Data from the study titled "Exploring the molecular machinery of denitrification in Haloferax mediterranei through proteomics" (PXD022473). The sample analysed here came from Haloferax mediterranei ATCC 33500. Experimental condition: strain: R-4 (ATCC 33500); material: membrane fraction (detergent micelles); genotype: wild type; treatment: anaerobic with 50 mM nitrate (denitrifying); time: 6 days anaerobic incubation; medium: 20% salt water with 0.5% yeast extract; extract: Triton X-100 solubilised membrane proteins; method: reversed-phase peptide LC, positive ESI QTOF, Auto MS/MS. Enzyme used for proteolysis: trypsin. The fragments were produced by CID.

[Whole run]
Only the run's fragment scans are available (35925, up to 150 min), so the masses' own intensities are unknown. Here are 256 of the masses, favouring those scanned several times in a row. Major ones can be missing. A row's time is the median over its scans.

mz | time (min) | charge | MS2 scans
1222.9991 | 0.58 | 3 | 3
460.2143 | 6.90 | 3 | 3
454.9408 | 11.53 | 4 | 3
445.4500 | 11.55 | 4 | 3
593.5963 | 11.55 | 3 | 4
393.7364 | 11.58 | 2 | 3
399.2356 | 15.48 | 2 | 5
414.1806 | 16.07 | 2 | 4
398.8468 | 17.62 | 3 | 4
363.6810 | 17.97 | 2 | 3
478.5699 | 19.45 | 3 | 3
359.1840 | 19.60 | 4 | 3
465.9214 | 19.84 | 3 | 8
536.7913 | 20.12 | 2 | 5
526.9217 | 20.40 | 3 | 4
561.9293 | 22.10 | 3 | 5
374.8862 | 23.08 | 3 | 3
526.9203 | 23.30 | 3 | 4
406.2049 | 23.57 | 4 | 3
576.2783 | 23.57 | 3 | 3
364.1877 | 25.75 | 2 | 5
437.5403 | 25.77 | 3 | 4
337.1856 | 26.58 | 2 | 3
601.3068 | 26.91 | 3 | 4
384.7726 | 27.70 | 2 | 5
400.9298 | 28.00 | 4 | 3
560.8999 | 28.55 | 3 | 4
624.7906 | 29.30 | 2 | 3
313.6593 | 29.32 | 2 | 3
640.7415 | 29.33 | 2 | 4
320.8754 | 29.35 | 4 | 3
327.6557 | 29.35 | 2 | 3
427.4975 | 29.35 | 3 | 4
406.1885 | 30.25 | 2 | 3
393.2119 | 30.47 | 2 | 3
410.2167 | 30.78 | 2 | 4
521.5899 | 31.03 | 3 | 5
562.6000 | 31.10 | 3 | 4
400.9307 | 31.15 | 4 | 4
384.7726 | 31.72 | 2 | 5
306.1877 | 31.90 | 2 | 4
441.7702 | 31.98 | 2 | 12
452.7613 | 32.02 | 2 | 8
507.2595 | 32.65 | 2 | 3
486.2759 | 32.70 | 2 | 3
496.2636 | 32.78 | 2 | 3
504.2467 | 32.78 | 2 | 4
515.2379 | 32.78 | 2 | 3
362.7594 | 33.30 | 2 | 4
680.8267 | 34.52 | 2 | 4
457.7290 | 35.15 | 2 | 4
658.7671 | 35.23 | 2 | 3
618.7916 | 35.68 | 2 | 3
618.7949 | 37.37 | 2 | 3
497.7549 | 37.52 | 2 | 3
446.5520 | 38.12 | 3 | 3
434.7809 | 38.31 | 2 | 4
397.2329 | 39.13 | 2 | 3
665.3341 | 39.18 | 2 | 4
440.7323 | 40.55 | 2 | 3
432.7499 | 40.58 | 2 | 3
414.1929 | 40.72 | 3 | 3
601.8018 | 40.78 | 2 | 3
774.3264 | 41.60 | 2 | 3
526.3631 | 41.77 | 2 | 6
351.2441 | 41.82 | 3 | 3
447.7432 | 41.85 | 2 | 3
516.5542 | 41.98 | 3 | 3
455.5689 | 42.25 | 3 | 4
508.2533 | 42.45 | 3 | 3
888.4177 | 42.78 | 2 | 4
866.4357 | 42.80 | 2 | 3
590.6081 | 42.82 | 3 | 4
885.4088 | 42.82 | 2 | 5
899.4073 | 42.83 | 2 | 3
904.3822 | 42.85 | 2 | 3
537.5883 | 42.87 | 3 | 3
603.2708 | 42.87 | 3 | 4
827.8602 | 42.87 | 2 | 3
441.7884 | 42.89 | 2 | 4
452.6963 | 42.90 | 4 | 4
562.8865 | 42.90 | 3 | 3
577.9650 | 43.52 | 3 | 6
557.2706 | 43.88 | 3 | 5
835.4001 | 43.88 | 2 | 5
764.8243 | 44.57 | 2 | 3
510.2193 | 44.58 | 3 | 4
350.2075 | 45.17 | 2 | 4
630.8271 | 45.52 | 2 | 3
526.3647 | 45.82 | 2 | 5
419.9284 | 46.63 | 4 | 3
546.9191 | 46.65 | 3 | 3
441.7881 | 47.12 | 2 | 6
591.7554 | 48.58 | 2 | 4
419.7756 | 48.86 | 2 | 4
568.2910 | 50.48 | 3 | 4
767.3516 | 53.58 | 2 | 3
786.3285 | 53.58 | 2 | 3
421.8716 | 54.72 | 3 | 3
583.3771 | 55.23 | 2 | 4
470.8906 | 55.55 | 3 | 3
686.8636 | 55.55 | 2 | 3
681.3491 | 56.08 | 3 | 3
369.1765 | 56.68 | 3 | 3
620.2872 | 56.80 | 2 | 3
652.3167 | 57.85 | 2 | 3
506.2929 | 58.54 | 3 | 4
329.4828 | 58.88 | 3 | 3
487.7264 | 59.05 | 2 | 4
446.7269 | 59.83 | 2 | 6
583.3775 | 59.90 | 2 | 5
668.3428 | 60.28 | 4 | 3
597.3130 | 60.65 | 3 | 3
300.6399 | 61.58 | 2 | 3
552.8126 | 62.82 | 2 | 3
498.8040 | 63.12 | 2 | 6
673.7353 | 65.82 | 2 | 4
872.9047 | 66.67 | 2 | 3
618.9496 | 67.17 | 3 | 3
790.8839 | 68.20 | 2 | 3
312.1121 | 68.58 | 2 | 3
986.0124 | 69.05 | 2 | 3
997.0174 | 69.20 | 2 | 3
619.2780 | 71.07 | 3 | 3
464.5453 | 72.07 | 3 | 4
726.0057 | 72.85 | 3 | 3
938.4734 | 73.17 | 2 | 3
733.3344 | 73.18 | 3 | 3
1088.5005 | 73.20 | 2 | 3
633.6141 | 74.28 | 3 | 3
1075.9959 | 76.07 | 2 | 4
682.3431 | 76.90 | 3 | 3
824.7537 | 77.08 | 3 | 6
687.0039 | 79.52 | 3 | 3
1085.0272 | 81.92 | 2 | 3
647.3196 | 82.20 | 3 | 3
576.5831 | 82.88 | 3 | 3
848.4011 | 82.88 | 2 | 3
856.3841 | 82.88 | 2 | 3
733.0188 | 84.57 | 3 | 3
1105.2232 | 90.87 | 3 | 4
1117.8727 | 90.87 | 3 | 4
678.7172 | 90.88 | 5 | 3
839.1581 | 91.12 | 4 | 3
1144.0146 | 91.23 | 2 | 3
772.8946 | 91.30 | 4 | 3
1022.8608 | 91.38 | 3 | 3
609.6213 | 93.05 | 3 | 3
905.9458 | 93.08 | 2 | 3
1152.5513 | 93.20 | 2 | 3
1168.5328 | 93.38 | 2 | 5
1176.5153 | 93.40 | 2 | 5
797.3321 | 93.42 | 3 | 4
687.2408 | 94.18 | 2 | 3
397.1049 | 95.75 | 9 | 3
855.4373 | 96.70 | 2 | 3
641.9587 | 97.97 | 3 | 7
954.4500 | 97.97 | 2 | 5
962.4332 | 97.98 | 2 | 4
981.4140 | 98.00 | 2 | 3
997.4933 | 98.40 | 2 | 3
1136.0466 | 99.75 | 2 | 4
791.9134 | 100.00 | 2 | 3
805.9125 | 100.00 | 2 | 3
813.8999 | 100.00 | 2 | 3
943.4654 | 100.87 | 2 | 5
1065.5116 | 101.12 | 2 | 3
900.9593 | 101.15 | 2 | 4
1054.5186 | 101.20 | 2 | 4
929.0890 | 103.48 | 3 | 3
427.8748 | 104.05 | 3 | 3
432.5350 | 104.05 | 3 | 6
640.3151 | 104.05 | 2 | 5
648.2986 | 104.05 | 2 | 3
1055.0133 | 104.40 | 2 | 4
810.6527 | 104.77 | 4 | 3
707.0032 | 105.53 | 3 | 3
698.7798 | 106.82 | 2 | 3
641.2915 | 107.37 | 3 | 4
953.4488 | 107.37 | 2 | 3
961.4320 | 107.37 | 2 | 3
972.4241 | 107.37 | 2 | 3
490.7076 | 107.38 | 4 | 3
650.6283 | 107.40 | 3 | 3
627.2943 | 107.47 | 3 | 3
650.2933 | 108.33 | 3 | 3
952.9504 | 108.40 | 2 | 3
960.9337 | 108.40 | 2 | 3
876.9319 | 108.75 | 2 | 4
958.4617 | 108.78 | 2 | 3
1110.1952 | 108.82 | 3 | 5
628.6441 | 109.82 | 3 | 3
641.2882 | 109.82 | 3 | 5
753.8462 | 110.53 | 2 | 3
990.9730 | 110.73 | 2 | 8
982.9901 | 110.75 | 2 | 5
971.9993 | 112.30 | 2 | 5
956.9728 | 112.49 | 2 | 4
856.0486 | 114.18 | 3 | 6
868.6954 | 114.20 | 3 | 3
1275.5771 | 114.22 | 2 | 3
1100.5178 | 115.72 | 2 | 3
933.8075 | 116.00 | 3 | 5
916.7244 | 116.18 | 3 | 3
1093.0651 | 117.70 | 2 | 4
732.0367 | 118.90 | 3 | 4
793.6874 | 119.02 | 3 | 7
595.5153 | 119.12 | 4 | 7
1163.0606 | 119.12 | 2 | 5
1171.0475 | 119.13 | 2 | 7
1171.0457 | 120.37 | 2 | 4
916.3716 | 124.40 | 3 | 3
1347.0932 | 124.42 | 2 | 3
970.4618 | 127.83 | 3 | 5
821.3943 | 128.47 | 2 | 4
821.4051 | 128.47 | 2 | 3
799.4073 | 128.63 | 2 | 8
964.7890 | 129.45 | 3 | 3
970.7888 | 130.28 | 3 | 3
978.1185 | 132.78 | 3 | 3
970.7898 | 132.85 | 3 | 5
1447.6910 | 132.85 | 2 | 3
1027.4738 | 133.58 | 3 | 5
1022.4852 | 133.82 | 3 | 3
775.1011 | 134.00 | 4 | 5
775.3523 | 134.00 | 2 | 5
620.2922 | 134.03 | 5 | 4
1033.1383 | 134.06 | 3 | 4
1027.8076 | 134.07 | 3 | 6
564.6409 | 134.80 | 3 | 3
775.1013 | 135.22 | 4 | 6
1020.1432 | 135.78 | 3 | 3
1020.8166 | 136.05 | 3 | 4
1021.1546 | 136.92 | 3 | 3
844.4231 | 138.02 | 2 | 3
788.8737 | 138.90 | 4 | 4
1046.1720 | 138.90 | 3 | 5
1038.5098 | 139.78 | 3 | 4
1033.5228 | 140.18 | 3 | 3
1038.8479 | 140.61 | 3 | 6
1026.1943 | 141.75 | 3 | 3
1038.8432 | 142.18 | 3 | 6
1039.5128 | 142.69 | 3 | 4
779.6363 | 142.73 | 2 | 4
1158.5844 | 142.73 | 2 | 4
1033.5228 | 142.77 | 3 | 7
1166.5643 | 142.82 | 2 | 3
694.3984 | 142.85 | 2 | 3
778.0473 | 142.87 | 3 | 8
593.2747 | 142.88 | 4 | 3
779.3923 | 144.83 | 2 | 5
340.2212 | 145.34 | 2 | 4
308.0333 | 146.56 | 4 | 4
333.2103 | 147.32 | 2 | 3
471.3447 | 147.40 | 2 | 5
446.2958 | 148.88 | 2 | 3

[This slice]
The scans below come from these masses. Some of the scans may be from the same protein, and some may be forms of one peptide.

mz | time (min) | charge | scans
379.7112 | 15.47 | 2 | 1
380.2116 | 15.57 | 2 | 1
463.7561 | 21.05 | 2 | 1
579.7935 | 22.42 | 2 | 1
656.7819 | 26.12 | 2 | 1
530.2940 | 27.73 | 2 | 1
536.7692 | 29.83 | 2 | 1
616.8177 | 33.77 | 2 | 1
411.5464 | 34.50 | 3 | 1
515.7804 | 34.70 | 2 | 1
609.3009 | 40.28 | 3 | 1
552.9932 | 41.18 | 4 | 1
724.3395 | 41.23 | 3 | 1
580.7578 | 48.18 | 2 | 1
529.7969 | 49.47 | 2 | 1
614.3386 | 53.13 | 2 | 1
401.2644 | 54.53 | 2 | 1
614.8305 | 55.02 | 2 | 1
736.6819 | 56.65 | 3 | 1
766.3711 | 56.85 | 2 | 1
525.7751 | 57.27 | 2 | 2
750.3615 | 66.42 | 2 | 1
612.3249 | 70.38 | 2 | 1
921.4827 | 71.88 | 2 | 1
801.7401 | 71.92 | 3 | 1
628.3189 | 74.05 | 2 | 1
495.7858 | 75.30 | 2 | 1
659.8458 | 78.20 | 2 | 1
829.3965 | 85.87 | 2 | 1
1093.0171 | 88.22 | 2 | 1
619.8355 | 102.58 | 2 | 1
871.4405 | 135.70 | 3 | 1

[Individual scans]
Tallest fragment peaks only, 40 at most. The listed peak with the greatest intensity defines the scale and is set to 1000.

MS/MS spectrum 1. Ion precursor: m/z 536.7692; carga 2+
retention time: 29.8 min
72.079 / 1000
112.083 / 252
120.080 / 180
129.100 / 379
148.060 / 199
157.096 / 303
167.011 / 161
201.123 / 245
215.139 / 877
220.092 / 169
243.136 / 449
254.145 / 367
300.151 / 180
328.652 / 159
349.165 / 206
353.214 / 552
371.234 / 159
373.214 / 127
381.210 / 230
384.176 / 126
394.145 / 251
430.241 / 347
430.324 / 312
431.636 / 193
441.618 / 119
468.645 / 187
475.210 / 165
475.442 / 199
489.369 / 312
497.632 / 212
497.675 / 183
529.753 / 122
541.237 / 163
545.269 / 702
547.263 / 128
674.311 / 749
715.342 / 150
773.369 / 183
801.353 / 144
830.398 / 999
Identified fragments: 373.214 y3 +TRP, 430.241 y4 +G, 545.269 y5 +D, 674.311 y6 +E, 773.369 y7 +V, 830.398 y8 +G, 243.136 b2 +EI, 300.151 b3 +G, 801.353 b8, 328.652 y6-H2O++, 381.210 b4-H2O, 215.139 a2, 129.100 internal-GV-CO, 157.096 internal-GV, 72.079 immonium V
Possible peptides:
1) EIGVEDGTRP: 0.99

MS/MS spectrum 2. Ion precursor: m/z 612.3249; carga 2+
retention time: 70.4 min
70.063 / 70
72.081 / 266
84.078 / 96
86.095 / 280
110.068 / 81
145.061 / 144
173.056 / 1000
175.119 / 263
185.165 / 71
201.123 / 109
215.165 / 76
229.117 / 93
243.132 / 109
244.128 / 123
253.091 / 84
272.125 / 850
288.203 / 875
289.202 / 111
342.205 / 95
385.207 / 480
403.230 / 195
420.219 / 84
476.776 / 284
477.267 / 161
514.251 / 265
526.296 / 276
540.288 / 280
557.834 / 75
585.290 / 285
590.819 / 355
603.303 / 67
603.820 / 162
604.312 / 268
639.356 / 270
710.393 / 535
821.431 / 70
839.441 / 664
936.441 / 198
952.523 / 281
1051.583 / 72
Identified fragments: 175.119 y1 +R, 403.230 y3 +LD, 639.356 y5 +HV, 585.290 b6, 72.081 immonium V, 86.095 immonium L/I
Possible peptides:
1) AGDLLDHVLDR: 0.65
2) AGDLLDHVDLR: 0.20

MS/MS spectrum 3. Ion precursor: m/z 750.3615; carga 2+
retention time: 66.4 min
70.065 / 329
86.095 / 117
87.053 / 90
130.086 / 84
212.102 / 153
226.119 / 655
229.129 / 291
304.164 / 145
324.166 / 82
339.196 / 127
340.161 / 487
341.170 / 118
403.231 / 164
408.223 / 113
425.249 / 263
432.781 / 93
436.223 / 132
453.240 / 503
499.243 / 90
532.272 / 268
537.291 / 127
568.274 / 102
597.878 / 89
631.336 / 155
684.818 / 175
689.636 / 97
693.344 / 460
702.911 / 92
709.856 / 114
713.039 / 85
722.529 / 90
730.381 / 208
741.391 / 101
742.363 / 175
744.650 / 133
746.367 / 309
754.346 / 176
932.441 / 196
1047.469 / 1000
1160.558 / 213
Identified fragments: 304.164 y2 +ER, 403.231 y3 +V, 532.272 y4 +E, 631.336 y5 +V, 746.367 y6 +D, 932.441 y7 +W, 1047.469 y8 +D, 1160.558 y9 +I, 693.344 y11++ +PQ, 212.102 b3 +GGP, 340.161 b4 +Q, 453.240 b5 +I, 568.274 b6 +D, 754.346 b7 +W, 684.818 y11-NH3++, 436.223 b5-NH3, 425.249 a5, 226.119 internal-PQ, 70.065 immonium P, 86.095 immonium L/I
Possible peptides:
1) GGPQIDWDVEVER: 0.99

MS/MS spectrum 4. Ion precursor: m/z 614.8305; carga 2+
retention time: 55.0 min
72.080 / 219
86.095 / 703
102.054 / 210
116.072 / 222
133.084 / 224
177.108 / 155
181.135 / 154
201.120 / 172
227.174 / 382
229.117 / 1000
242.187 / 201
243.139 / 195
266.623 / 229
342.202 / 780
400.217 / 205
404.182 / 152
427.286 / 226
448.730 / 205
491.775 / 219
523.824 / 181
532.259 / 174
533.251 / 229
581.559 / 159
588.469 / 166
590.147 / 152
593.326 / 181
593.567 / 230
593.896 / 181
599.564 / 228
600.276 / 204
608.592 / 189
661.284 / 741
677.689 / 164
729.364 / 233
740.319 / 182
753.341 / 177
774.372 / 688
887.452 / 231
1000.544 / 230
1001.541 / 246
Identified fragments: 404.182 y4, 266.623 y5++ +Q, 661.284 y6 +E, 774.372 y7 +L, 887.452 y8 +L, 1000.544 y9 +L, 229.117 b2 +VE, 342.202 b3 +L, 491.775 y9-H2O++, 201.120 a2, 227.174 internal-LL, 72.080 immonium V, 86.095 immonium L/I, 102.054 immonium E, 1001.541 y9 iso1
Possible peptides:
1) VELLLEQN[Deamidated]GGR: 0.95

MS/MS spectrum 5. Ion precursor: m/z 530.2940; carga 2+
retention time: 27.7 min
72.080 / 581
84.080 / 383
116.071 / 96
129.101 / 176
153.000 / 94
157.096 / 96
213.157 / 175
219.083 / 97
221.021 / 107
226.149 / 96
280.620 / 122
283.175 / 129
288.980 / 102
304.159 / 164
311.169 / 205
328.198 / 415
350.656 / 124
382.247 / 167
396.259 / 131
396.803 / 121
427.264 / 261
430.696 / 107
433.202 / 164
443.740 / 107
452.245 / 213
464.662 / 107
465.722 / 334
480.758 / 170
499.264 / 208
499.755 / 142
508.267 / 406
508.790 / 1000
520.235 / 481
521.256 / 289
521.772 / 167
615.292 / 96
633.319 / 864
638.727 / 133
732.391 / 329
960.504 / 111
Identified fragments: 304.159 y2 +ER, 433.202 y3 +E, 520.235 y4 +S, 633.319 y5 +L, 732.391 y6 +V, 452.245 y7++ +K[Carbamyl], 960.504 y8 +G, 480.758 y8++, 157.096 b2 +VG, 328.198 b3 +K[Carbamyl], 427.264 b4 +V, 443.740 y7-NH3++, 311.169 b3-NH3, 129.101 a2, 521.772 precursor-NH3++, 213.157 internal-VL, 72.080 immonium V
Possible peptides:
1) VGK[Carbamyl]VLSEER: 0.90

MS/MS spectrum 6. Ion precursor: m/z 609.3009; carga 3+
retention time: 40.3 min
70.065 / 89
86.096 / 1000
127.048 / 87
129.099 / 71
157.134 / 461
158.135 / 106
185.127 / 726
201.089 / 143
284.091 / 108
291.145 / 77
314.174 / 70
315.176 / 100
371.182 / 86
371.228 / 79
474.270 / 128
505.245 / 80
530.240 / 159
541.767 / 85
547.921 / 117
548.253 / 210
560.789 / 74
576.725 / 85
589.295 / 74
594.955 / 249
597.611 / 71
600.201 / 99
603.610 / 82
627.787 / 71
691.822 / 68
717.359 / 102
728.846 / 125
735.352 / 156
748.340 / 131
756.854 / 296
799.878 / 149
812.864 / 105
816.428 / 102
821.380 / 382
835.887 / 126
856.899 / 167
Identified fragments: 474.270 y4, 589.295 y5 +D, 717.359 y6 +Q, 816.428 y7 +V, 541.767 y9++ +EH, 756.854 y13++, 821.380 y14++ +E, 547.921 y14+++, 856.899 y15++ +A, 185.127 b2 +LA, 314.174 b3 +E, 748.340 y13-NH3++, 812.864 y14-NH3++, 157.134 a2, 603.610 precursor-NH3+++, 201.089 internal-AE, 86.096 immonium L/I, 158.135 a2 iso1, 548.253 y14+++ iso1
Possible peptides:
1) LAEGDSK[Carbamyl]EHVQDALDR: 0.85

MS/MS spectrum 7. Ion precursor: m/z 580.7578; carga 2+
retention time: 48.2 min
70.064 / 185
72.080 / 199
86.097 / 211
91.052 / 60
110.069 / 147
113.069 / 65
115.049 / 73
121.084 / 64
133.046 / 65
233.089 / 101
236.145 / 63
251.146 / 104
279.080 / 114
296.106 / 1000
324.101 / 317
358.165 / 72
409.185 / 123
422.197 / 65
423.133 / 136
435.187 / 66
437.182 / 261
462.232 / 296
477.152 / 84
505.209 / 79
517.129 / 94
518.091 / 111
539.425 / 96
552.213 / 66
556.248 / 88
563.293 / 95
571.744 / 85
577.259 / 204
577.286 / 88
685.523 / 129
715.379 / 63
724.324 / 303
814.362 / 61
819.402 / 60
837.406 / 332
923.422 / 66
Identified fragments: 462.232 y4, 577.259 y5 +D, 724.324 y6 +F, 837.406 y7 +L, 324.101 b2 +C[Carbamidomethyl]Y, 437.182 b3 +L, 819.402 y7-H2O, 296.106 a2, 409.185 a3, 571.744 precursor-H2O++, 86.097 immonium L/I
Possible peptides:
1) C[Carbamidomethyl]YLFDSAER: 0.99

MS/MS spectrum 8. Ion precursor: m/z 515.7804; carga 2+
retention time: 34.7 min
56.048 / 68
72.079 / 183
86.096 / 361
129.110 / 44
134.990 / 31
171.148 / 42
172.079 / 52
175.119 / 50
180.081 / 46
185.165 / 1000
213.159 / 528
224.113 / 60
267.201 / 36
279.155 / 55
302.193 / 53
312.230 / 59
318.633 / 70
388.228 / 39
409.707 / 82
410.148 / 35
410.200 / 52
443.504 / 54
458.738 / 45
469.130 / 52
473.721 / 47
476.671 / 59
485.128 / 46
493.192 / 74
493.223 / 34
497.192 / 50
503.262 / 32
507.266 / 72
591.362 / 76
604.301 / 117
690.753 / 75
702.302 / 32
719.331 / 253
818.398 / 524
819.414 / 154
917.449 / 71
Identified fragments: 175.119 y1 +R, 388.228 y3 +VN, 503.262 y4 +D, 604.301 y5 +T, 719.331 y6 +D, 818.398 y7 +V, 409.707 y7++, 213.159 b2 +LV, 312.230 b3 +V, 702.302 y6-NH3, 185.165 a2, 507.266 precursor-NH3++, 72.079 immonium V, 86.096 immonium L/I
Possible peptides:
1) LVVDTDVNR: 0.99

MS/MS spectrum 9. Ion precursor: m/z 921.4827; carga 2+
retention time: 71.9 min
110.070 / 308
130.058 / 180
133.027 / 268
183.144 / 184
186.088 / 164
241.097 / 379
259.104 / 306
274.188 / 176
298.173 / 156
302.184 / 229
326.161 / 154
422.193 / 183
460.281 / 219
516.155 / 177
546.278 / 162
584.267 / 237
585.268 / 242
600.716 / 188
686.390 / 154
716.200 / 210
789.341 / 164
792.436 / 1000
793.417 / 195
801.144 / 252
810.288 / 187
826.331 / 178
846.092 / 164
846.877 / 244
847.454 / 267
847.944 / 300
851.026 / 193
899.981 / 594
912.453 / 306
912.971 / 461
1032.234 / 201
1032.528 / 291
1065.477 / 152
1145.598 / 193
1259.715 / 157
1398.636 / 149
Identified fragments: 274.188 y2 +VR, 460.281 y4 +SV, 1032.528 y9, 1145.598 y10 +L, 686.390 y12++ +IL, 792.436 y14++ +PD, 259.104 b2 +[Carbamyl]-SQ, 584.267 b5 +PDI, 847.454 y15-H2O++, 847.944 y15-NH3++, 241.097 b2-H2O, 793.417 b7-NH3, 912.971 precursor-NH3++
Possible peptides:
1) [Carbamyl]-SQPDILLDDDKVSVVR: 0.35

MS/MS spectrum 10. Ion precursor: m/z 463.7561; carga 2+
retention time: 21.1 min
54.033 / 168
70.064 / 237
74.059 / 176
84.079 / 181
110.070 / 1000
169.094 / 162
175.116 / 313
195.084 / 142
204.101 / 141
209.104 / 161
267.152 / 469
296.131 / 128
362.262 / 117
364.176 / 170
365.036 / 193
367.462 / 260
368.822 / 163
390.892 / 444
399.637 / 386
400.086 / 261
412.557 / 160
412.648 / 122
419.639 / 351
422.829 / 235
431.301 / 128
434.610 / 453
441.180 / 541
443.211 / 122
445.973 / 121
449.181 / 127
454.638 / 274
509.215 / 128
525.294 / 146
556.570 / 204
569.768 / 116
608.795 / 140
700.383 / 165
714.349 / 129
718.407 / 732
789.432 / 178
Identified fragments: 175.116 y1 +R, 718.407 y6, 789.432 y7 +A, 209.104 b2 +HA, 74.059 immonium T, 110.070 immonium H
Possible peptides:
1) HATSELLR: 0.90

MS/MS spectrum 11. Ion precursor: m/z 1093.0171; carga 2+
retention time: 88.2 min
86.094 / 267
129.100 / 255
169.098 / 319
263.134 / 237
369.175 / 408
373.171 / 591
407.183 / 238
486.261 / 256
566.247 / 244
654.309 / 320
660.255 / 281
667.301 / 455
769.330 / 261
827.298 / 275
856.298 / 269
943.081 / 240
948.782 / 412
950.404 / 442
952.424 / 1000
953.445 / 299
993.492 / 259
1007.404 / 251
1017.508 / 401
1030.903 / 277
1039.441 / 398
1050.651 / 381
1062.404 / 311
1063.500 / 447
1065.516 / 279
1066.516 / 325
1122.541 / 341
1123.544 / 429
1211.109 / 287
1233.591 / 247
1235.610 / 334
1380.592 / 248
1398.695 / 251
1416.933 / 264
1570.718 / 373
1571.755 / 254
Identified fragments: 566.247 y4, 667.301 y5 +T, 952.424 y8 +GVE, 1065.516 y9 +L, 1122.541 y10 +G, 1235.610 y11 +L, 1398.695 y12 +Y, 1570.718 y14 +GD, 373.171 b4, 486.261 b5 +I, 950.404 b9, 1063.500 b10 +L, 1233.591 b12 +GL, 654.309 b7-H2O, 769.330 b8-H2O, 86.094 immonium L/I, 1066.516 y9 iso1, 1123.544 y10 iso1
Possible peptides:
1) SGVEIEGDYLGLGVETDEFR: 0.99

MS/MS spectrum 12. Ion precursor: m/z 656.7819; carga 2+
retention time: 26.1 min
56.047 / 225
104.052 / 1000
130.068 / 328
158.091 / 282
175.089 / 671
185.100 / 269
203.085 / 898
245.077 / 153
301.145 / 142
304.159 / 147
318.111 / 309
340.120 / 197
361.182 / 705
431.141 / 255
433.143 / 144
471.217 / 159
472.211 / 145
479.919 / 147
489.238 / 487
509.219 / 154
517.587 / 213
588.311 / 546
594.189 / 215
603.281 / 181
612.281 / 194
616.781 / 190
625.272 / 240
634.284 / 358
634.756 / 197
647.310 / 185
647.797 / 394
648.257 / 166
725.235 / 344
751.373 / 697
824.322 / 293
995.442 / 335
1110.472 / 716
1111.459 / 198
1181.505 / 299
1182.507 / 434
Identified fragments: 304.159 y2 +ER, 361.182 y3 +G, 489.238 y4 +Q, 588.311 y5 +V, 751.373 y6 +Y, 995.442 y8 +DE, 1110.472 y9 +D, 1181.505 y10 +A, 203.085 b2 +MA, 318.111 b3 +D, 433.143 b4 +D, 725.235 b6 +EY, 824.322 b7 +V, 158.091 y1-NH3, 472.211 y4-NH3, 175.089 a2, 648.257 precursor-NH3++, 245.077 internal-DE, 431.141 internal-ADDE, 104.052 immonium M, 1182.507 y10 iso1
Possible peptides:
1) MADDEYVQGER: 0.99

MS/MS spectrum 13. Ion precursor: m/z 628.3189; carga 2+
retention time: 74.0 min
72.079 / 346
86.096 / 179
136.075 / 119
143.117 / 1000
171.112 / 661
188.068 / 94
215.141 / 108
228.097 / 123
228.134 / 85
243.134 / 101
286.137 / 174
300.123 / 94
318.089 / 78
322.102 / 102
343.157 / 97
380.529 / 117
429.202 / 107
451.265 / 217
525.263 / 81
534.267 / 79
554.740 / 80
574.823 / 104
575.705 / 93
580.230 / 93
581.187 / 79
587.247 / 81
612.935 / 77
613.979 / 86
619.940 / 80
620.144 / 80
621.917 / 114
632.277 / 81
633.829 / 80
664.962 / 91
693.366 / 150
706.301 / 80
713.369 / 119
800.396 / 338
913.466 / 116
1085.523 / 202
Identified fragments: 451.265 y3 +IYR, 713.369 y5 +FD, 800.396 y6 +S, 913.466 y7 +L, 1085.523 y9 +DG, 171.112 b2 +AV, 286.137 b3 +D, 343.157 b4 +G, 534.267 y9-H2O++, 525.263 b6-H2O, 143.117 a2, 72.079 immonium V, 86.096 immonium L/I, 136.075 immonium Y
Possible peptides:
1) AVDGLSFDIYR: 0.99

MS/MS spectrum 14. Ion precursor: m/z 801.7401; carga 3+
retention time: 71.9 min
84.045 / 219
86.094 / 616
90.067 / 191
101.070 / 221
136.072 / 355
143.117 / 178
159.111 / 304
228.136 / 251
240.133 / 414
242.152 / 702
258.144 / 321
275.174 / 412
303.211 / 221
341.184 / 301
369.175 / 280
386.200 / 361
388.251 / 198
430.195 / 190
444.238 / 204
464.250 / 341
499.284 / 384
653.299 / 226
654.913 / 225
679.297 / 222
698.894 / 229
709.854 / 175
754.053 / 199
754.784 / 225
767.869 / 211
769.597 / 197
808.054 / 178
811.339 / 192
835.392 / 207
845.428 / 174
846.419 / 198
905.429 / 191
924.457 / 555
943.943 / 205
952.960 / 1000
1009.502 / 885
Identified fragments: 303.211 y2 +KR, 905.429 y8, 709.854 y13++, 845.428 y16++ +GVD, 924.457 y18++ +GT, 952.960 y19++ +G, 1009.502 y20++ +L, 258.144 b3 +GSL, 386.200 b4 +Q, 499.284 b5 +L, 943.943 y19-H2O++, 240.133 b3-H2O, 369.175 b4-NH3, 84.045 immonium E-H2O, 86.094 immonium L/I, 101.070 immonium Q
Possible peptides:
1) GSLQLGGTGVDGTLELDDVASDKR: 0.90

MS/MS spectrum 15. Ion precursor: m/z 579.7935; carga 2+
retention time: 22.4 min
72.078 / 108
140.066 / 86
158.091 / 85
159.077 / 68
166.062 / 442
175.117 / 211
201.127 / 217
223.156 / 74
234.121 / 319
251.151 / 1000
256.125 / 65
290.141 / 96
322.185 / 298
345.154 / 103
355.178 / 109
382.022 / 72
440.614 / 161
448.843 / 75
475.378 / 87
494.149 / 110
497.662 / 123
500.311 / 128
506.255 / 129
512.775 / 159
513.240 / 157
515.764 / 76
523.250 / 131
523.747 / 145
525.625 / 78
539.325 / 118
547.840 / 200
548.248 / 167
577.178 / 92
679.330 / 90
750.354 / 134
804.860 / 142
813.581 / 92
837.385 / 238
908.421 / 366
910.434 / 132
Identified fragments: 175.117 y1 +R, 290.141 y2 +D, 750.354 y8, 837.385 y9 +S, 908.421 y10 +A, 523.250 y11++ +H, 251.151 b2 +IH, 322.185 b3 +A, 158.091 y1-NH3, 548.248 y5-NH3, 223.156 a2, 159.077 internal-AS, 523.747 y11++ iso1
Possible peptides:
1) IHASAGGGAFDR: 0.90

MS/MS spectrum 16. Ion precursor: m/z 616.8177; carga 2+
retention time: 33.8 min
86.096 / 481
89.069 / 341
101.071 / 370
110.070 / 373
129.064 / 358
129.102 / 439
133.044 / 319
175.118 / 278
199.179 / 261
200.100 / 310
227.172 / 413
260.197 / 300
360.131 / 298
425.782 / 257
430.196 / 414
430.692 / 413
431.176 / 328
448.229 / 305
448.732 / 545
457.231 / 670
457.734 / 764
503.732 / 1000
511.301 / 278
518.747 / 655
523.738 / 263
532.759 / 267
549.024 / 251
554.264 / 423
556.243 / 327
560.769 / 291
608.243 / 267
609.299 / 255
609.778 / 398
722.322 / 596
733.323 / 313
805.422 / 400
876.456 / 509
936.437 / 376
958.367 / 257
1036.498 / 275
Identified fragments: 175.118 y1 +R, 722.322 y7, 430.196 y8++ +H, 503.732 y9++ +F, 227.172 b2 +IL, 511.301 b4 +FH, 199.179 a2, 86.096 immonium L/I, 110.070 immonium H
Possible peptides:
1) ILFHGNSGTMR: 0.90

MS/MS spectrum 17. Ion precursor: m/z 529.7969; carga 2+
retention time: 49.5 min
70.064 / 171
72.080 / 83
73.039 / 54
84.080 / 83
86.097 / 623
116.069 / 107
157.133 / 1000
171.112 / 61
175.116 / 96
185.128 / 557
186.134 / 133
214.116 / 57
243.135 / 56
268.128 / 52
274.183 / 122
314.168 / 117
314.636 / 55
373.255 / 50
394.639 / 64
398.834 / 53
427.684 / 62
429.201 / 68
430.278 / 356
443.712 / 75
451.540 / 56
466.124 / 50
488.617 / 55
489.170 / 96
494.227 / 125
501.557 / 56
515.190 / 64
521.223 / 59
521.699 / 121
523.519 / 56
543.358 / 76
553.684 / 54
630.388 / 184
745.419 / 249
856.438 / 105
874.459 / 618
Identified fragments: 175.116 y1 +R, 274.183 y2 +V, 373.255 y3 +V, 430.278 y4 +G, 543.358 y5 +L, 630.388 y6 +S, 745.419 y7 +D, 874.459 y8 +E, 185.128 b2 +AI, 314.168 b3 +E, 429.201 b4 +D, 856.438 y8-H2O, 157.133 a2, 171.112 internal-LG, 243.135 internal-IE, 72.080 immonium V, 86.097 immonium L/I
Possible peptides:
1) AIEDSLGVVR: 0.99

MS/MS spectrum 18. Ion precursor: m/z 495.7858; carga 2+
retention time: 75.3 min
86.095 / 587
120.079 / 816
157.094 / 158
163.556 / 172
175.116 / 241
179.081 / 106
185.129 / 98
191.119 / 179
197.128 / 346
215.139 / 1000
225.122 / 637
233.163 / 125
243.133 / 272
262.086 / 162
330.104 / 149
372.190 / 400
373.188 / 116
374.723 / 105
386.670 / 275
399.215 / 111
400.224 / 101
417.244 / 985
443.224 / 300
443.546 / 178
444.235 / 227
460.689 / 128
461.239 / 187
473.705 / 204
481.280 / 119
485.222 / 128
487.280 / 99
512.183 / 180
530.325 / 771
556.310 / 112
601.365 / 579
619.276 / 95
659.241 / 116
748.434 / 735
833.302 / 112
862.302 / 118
Identified fragments: 175.116 y1 +R, 417.244 y3 +LE, 530.325 y4 +I, 601.365 y5 +A, 748.434 y6 +F, 374.723 y6++, 243.133 b2 +EI, 461.239 b4 +FA, 225.122 b2-H2O, 372.190 b3-H2O, 443.224 b4-H2O, 556.310 b5-H2O, 215.139 a2, 185.129 internal-AI, 86.095 immonium L/I, 120.079 immonium F
Possible peptides:
1) EIFAILER: 0.99

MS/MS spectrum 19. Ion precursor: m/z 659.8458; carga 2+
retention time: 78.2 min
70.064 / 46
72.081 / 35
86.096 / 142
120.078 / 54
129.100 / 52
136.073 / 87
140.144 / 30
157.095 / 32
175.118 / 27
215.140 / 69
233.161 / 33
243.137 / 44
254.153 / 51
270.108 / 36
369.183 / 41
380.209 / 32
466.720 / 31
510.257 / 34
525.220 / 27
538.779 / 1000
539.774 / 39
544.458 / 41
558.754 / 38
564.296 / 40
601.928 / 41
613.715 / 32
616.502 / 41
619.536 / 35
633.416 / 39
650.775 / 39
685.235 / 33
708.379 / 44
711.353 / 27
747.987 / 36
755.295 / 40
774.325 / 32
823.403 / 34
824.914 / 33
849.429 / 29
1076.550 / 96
Identified fragments: 175.118 y1 +R, 708.379 y5, 823.403 y6 +D, 1076.550 y9 +PGV, 538.779 y9++, 243.137 b2 +LE, 215.140 a2, 129.100 internal-GV-CO, 157.095 internal-GV, 70.064 immonium P, 72.081 immonium V, 86.096 immonium L/I, 120.078 immonium F
Possible peptides:
1) LEPGVDC[Carbamidomethyl]LIFR: 0.45

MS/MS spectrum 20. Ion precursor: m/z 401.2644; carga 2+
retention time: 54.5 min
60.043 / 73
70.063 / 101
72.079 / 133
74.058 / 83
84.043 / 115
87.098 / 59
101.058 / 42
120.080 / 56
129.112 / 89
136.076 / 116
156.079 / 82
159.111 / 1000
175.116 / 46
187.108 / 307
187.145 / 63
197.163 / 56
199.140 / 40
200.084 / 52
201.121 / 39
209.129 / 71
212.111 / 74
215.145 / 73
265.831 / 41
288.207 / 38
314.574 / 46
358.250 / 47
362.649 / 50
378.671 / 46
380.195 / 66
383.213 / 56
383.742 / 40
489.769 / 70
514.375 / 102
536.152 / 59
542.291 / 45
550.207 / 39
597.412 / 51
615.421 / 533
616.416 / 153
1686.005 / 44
Identified fragments: 175.116 y1 +R, 288.207 y2 +L, 514.375 y4 +LI, 615.421 y5 +T, 187.108 b2 +SV, 597.412 y5-H2O, 159.111 a2, 72.079 immonium V
Possible peptides:
1) SVTLILR: 0.90

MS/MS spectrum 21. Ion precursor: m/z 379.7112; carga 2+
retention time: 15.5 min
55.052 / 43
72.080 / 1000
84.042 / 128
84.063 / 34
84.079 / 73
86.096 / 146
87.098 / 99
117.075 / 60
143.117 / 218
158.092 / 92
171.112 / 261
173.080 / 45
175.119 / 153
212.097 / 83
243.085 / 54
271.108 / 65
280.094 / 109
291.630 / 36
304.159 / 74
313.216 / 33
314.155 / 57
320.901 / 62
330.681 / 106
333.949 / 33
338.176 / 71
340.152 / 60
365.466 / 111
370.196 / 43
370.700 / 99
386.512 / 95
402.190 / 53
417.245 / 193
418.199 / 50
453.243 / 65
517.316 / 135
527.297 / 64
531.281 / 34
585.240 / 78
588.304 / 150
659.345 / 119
Identified fragments: 175.119 y1 +R, 418.199 y3 +EN, 531.281 y4 +L, 588.304 y5 +G, 659.345 y6 +A, 171.112 b2 +VA, 158.092 y1-NH3, 143.117 a2, 370.700 precursor-H2O++, 72.080 immonium V, 86.096 immonium L/I
Possible peptides:
1) VAGLENR: 0.98

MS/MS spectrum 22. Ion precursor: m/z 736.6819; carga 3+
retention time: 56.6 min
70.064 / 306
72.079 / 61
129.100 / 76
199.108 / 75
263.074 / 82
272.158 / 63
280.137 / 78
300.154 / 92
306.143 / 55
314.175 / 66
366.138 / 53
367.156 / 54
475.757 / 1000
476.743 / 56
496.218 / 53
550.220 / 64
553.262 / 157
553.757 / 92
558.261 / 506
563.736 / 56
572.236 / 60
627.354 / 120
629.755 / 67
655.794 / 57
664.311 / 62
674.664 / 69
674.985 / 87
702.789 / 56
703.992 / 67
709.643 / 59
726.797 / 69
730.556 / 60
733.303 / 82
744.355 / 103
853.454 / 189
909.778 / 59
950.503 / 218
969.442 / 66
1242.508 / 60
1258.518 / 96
Identified fragments: 627.354 y5, 853.454 y7 +PE, 950.503 y8 +P, 475.757 y8++, 1258.518 b12, 629.755 b12++, 367.156 b4-H2O, 199.108 internal-PT, 306.143 internal-TFG, 70.064 immonium P
Possible peptides:
1) EGPTFGHLGC[Carbamidomethyl]SDPPEPNQLR: 0.60

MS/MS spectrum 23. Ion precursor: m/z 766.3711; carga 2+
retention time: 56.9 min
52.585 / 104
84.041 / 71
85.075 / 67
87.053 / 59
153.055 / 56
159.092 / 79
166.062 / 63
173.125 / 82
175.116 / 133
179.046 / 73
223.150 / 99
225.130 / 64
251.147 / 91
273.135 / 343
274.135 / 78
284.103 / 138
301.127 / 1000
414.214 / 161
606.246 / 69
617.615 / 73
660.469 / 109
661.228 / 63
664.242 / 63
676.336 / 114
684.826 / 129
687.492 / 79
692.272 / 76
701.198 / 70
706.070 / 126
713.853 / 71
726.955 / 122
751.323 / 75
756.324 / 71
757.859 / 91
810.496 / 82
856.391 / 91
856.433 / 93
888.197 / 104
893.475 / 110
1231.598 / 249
Identified fragments: 175.116 y1 +R, 676.336 y5, 1231.598 y10, 684.826 y11++ +H, 301.127 b2 +YH, 414.214 b3 +L, 856.391 b7, 273.135 a2, 757.859 precursor-NH3++, 251.147 internal-HL, 159.092 immonium W
Possible peptides:
1) YHLENAQSWLDR: 0.90

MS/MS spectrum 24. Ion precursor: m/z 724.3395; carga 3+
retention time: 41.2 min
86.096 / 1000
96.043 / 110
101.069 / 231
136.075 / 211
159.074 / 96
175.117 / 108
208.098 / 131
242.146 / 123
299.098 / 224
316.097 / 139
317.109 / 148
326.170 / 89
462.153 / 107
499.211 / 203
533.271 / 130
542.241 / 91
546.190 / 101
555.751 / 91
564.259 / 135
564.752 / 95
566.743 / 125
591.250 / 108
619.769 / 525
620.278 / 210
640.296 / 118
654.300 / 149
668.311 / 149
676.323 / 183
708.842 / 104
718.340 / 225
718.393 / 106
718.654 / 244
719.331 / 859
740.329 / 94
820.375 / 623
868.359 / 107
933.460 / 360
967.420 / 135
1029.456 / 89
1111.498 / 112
Identified fragments: 175.117 y1 +R, 533.271 y5, 719.331 y7 +GE, 820.375 y8 +T, 933.460 y9 +L, 1029.456 y22++, 499.211 b12++, 555.751 b13++ +L, 619.769 b14++ +Q, 676.323 b15++ +L, 718.340 precursor-H2O+++, 718.654 precursor-NH3+++, 159.074 internal-TG, 86.096 immonium L/I
Possible peptides:
1) LGGGGGSHSDGDLQLTGEDGSVR: 0.90

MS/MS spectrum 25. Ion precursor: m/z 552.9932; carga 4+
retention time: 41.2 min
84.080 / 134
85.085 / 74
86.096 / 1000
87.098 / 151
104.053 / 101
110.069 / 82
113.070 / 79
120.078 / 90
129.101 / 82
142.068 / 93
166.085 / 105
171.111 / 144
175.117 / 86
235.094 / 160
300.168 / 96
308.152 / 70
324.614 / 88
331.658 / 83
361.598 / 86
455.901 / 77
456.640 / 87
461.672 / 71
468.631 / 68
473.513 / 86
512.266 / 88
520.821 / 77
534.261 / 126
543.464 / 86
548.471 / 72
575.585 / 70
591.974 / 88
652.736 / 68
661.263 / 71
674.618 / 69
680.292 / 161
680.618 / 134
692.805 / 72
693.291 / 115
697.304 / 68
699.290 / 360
Identified fragments: nothing assigned
Possible peptides: no reliable match

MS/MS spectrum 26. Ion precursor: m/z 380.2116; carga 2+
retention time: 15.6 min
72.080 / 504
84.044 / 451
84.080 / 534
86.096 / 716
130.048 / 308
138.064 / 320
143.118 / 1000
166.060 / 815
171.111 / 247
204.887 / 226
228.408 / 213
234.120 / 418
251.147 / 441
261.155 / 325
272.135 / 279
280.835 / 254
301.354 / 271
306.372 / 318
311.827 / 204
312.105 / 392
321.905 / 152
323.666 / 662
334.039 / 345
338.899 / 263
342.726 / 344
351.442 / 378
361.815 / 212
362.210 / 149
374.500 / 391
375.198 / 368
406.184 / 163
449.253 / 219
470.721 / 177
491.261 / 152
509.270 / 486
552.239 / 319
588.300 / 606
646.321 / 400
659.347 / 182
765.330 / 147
Identified fragments: 261.155 y3 +GGK, 362.210 y4 +T, 509.270 y5 +F, 646.321 y6 +H, 323.666 y6++, 251.147 b2 +IH, 491.261 y5-H2O, 84.080 immonium K-NH3, 86.096 immonium L/I
Possible peptides:
1) IHFTGGK: 0.95

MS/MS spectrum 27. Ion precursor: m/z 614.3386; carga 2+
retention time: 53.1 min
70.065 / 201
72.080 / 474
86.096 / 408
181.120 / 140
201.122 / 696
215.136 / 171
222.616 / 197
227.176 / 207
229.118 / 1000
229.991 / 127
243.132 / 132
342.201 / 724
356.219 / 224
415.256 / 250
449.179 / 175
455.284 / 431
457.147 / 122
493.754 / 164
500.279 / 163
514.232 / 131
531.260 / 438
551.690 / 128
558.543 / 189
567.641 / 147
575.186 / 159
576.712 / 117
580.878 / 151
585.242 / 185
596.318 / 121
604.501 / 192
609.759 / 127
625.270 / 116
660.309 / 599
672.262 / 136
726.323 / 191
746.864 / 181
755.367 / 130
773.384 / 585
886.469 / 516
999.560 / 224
Against scan 4, the neutral mass is about 0.98 Da lighter. The peaks in common include that scan's b2 and b3. Shifted by that mass: scan 4's y6 to 660.309, y7 to 773.384, y8 to 886.469, y9 to 999.560.
Identified fragments: 531.260 y5, 660.309 y6 +E, 773.384 y7 +L, 886.469 y8 +L, 999.560 y9 +L, 500.279 y9++, 229.118 b2 +VE, 342.201 b3 +L, 455.284 b4 +L, 514.232 y5-NH3, 201.122 a2, 215.136 internal-EL-CO, 227.176 internal-LL, 243.132 internal-EL, 356.219 internal-ELL, 72.080 immonium V, 86.096 immonium L/I
Possible peptides:
1) VELLLEQNGGR: 0.99

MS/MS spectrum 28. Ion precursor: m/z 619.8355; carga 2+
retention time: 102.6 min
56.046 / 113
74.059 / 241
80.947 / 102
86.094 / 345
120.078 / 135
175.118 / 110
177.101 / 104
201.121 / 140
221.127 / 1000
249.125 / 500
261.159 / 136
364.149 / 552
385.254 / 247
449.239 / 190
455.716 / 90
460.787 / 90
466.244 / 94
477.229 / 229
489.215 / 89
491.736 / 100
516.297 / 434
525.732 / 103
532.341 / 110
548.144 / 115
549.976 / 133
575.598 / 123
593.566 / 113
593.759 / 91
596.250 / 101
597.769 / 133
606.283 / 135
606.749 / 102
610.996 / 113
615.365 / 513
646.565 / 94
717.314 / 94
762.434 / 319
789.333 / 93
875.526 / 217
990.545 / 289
Identified fragments: 175.118 y1 +R, 385.254 y3 +PL, 516.297 y4 +M, 615.365 y5 +V, 762.434 y6 +F, 875.526 y7 +L, 990.545 y8 +D, 249.125 b2 +TF, 364.149 b3 +D, 477.229 b4 +L, 606.283 b5-H2O, 74.059 a1, 221.127 a2, 449.239 a4, 261.159 internal-LF, 86.094 immonium L/I, 120.078 immonium F
Possible peptides:
1) TFDLFVMPLR: 0.99

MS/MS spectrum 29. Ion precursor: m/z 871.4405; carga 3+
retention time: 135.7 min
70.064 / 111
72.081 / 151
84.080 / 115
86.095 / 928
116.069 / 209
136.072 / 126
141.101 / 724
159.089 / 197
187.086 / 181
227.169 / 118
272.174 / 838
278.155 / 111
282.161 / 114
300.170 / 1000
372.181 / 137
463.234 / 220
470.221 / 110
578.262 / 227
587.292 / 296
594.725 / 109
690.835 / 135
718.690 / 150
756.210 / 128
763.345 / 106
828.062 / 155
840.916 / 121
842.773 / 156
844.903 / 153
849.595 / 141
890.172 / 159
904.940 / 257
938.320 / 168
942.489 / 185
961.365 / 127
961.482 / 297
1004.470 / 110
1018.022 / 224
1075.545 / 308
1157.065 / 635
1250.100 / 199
Identified fragments: 116.069 y1 +P, 272.174 y2 +R, 587.292 y4 +WE, 942.489 y7 +ELI, 904.940 y15++, 961.482 y16++ +L, 1018.022 y17++ +L, 1075.545 y18++ +D, 1157.065 y19++ +Y, 1250.100 y20++ +W, 300.170 b2 +LW, 463.234 b3 +Y, 578.262 b4 +D, 282.161 b2-H2O, 70.064 immonium P, 86.095 immonium L/I, 159.089 immonium W
Possible peptides:
1) LWYDLLEELGHTEAELIWERP: 0.99

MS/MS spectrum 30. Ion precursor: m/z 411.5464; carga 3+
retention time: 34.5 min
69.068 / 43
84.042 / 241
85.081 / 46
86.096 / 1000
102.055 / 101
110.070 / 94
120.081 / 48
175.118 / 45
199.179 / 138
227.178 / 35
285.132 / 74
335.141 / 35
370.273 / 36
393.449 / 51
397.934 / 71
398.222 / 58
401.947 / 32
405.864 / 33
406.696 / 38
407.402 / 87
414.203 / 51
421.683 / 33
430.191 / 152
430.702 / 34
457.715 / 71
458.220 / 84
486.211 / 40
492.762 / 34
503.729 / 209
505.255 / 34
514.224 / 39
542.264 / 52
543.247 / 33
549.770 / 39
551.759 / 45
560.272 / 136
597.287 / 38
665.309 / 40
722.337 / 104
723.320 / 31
The same neutral mass as scan 16, at another charge. Recurring here: scan 16's b2, y1, y7, y8++ and y9++.
Identified fragments: 175.118 y1 +R, 665.309 y6, 722.337 y7 +G, 430.191 y8++ +H, 503.729 y9++ +F, 560.272 y10++ +L, 227.178 b2 +IL, 421.683 y8-NH3++, 551.759 y10-NH3++, 199.179 a2, 405.864 precursor-NH3+++, 285.132 internal-FH, 398.222 internal-LFH, 86.096 immonium L/I, 110.070 immonium H, 120.081 immonium F
Possible peptides:
1) ILFHGNSGTMR: 0.99

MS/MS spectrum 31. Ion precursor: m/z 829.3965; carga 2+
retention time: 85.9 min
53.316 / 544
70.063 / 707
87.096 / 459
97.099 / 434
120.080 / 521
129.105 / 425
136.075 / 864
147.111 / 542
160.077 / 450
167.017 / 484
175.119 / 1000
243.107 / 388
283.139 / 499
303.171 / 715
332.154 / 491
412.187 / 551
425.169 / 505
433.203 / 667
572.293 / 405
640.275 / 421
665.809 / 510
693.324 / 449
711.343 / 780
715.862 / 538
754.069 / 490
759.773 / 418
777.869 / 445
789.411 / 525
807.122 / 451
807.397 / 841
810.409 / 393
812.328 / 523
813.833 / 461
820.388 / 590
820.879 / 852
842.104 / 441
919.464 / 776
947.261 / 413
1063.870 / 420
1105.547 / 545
Identified fragments: 175.119 y1 +R, 433.203 y3 +EE, 919.464 y7, 1105.547 y9 +SV, 640.275 b5, 665.809 y11-NH3++, 283.139 a2, 820.388 precursor-H2O++, 820.879 precursor-NH3++, 120.080 immonium F, 136.075 immonium Y
Possible peptides:
1) FYNQSVMEILEER: 0.90

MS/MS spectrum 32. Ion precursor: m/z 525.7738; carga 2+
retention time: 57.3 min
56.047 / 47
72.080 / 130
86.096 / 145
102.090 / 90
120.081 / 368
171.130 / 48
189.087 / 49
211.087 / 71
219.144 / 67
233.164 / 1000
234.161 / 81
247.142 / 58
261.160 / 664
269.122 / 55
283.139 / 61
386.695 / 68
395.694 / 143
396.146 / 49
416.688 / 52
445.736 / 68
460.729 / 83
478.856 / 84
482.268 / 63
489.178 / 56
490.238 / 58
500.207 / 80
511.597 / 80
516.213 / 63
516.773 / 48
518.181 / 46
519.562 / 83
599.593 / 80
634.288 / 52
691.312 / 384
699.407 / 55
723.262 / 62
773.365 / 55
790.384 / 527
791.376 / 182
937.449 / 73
Identified fragments: 490.238 y3 +WER, 634.288 y5 +GS, 691.312 y6 +G, 790.384 y7 +V, 395.694 y7++, 937.449 y8 +F, 261.160 b2 +LF, 233.164 a2, 247.142 internal-FV, 72.080 immonium V, 86.096 immonium L/I, 120.081 immonium F
Possible peptides:
1) LFVGGSWER: 0.99

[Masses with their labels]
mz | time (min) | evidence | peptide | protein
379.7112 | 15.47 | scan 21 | VAGLENR | Uncharacterized protein (I3R575)
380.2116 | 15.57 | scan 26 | IHFTGGK | Uncharacterized protein (I3R575)
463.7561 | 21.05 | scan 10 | HATSELLR | Uncharacterized protein (I3RAI2)
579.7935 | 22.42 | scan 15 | IHASAGGGAFDR | Uncharacterized protein (I3R575)
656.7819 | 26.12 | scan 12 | MADDEYVQGER | paaC
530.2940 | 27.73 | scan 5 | VGK[Carbamyl]VLSEER | paaC
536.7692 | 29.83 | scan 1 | EIGVEDGTRP | DUF7319 domain-containing protein (I3R2S7)
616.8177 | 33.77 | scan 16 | ILFHGNSGTMR | Uncharacterized protein (I3R575)
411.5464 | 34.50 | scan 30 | ILFHGNSGTMR | Uncharacterized protein (I3R575)
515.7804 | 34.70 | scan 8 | LVVDTDVNR | rbnBN1
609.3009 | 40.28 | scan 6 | LAEGDSK[Carbamyl]EHVQDALDR | paaC
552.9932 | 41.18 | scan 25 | unlabelled | -
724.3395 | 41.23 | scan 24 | LGGGGGSHSDGDLQLTGEDGSVR | Uncharacterized protein (I3R575)
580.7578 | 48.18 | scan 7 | C[Carbamidomethyl]YLFDSAER | paaC
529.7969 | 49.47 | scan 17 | AIEDSLGVVR | thsA
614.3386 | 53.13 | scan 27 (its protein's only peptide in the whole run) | VELLLEQNGGR | HTH iclR-type domain-containing protein (I3R1C1) (rests on one peptide)
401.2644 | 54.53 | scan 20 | SVTLILR | thsA
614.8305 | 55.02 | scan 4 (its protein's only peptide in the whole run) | VELLLEQN[Deamidated]GGR | HTH iclR-type domain-containing protein (I3R1C1) (rests on one peptide)
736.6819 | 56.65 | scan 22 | EGPTFGHLGC[Carbamidomethyl]SDPPEPNQLR (uncertain) | Uncharacterized protein (I3R575), if the peptide is right
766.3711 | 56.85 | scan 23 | YHLENAQSWLDR | paaC
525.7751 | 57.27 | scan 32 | LFVGGSWER | Uncharacterized protein (I3R575)
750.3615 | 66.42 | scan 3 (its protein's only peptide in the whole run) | GGPQIDWDVEVER | Uncharacterized protein (I3RAE2) (rests on one peptide)
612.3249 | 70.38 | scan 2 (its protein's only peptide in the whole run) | AGDLLDHVLDR (uncertain) | pgsA, if the peptide is right (rests on one peptide)
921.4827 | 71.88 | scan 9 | [Carbamyl]-SQPDILLDDDKVSVVR (only a guess) | Uncharacterized protein (I3R575), if the peptide is right
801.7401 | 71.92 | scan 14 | GSLQLGGTGVDGTLELDDVASDKR | Uncharacterized protein (I3R575)
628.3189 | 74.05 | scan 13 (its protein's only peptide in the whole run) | AVDGLSFDIYR | oppD2 (rests on one peptide)
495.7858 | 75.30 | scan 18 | EIFAILER | DUF7319 domain-containing protein (I3R2S7)
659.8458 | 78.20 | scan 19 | LEPGVDC[Carbamidomethyl]LIFR (only a guess) | Cyclase (I3R854), if the peptide is right
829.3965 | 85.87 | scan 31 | FYNQSVMEILEER | Uncharacterized protein (I3RAI2)
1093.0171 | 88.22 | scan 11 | SGVEIEGDYLGLGVETDEFR | Uncharacterized protein (I3R575)
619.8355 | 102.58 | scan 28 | TFDLFVMPLR | Cyclase (I3R854)
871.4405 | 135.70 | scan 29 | LWYDLLEELGHTEAELIWERP | paaC

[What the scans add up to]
- Scans 1 and 18: 2 peptides of DUF7319 domain-containing protein (HFX_0815, I3R2S7). These scans cover residues 88-95 and 239-248 of its 276 residues.
- Scans 5, 6, 7, 12, 23 and 29: 6 peptides of Phenylacetate-CoA oxygenase subunit PaaI (paaC, I3RB87). These scans cover residues 25-35, 65-85, 111-119 and 137-173 of its 272 residues.
- Scans 10 and 31: 2 peptides of Uncharacterized protein (HFX_6118, I3RAI2). These scans cover residues 107-119 and 147-154 of its 190 residues.
- Scans 11, 14, 15, 16, 21, 24, 26, 30 and 32: 8 peptides of Uncharacterized protein (HFX_1679, I3R575). These scans cover residues 65-76, 115-137, 154-164, 215-221, 272-295, 371-399 and 495-501 of its 504 residues. Scans 9 and 22 may belong here too.
- Scans 17 and 20: 2 peptides of Thermosome, alpha subunit (thsA, I3R0X3). These scans cover residues 369-375 and 388-397 of its 560 residues.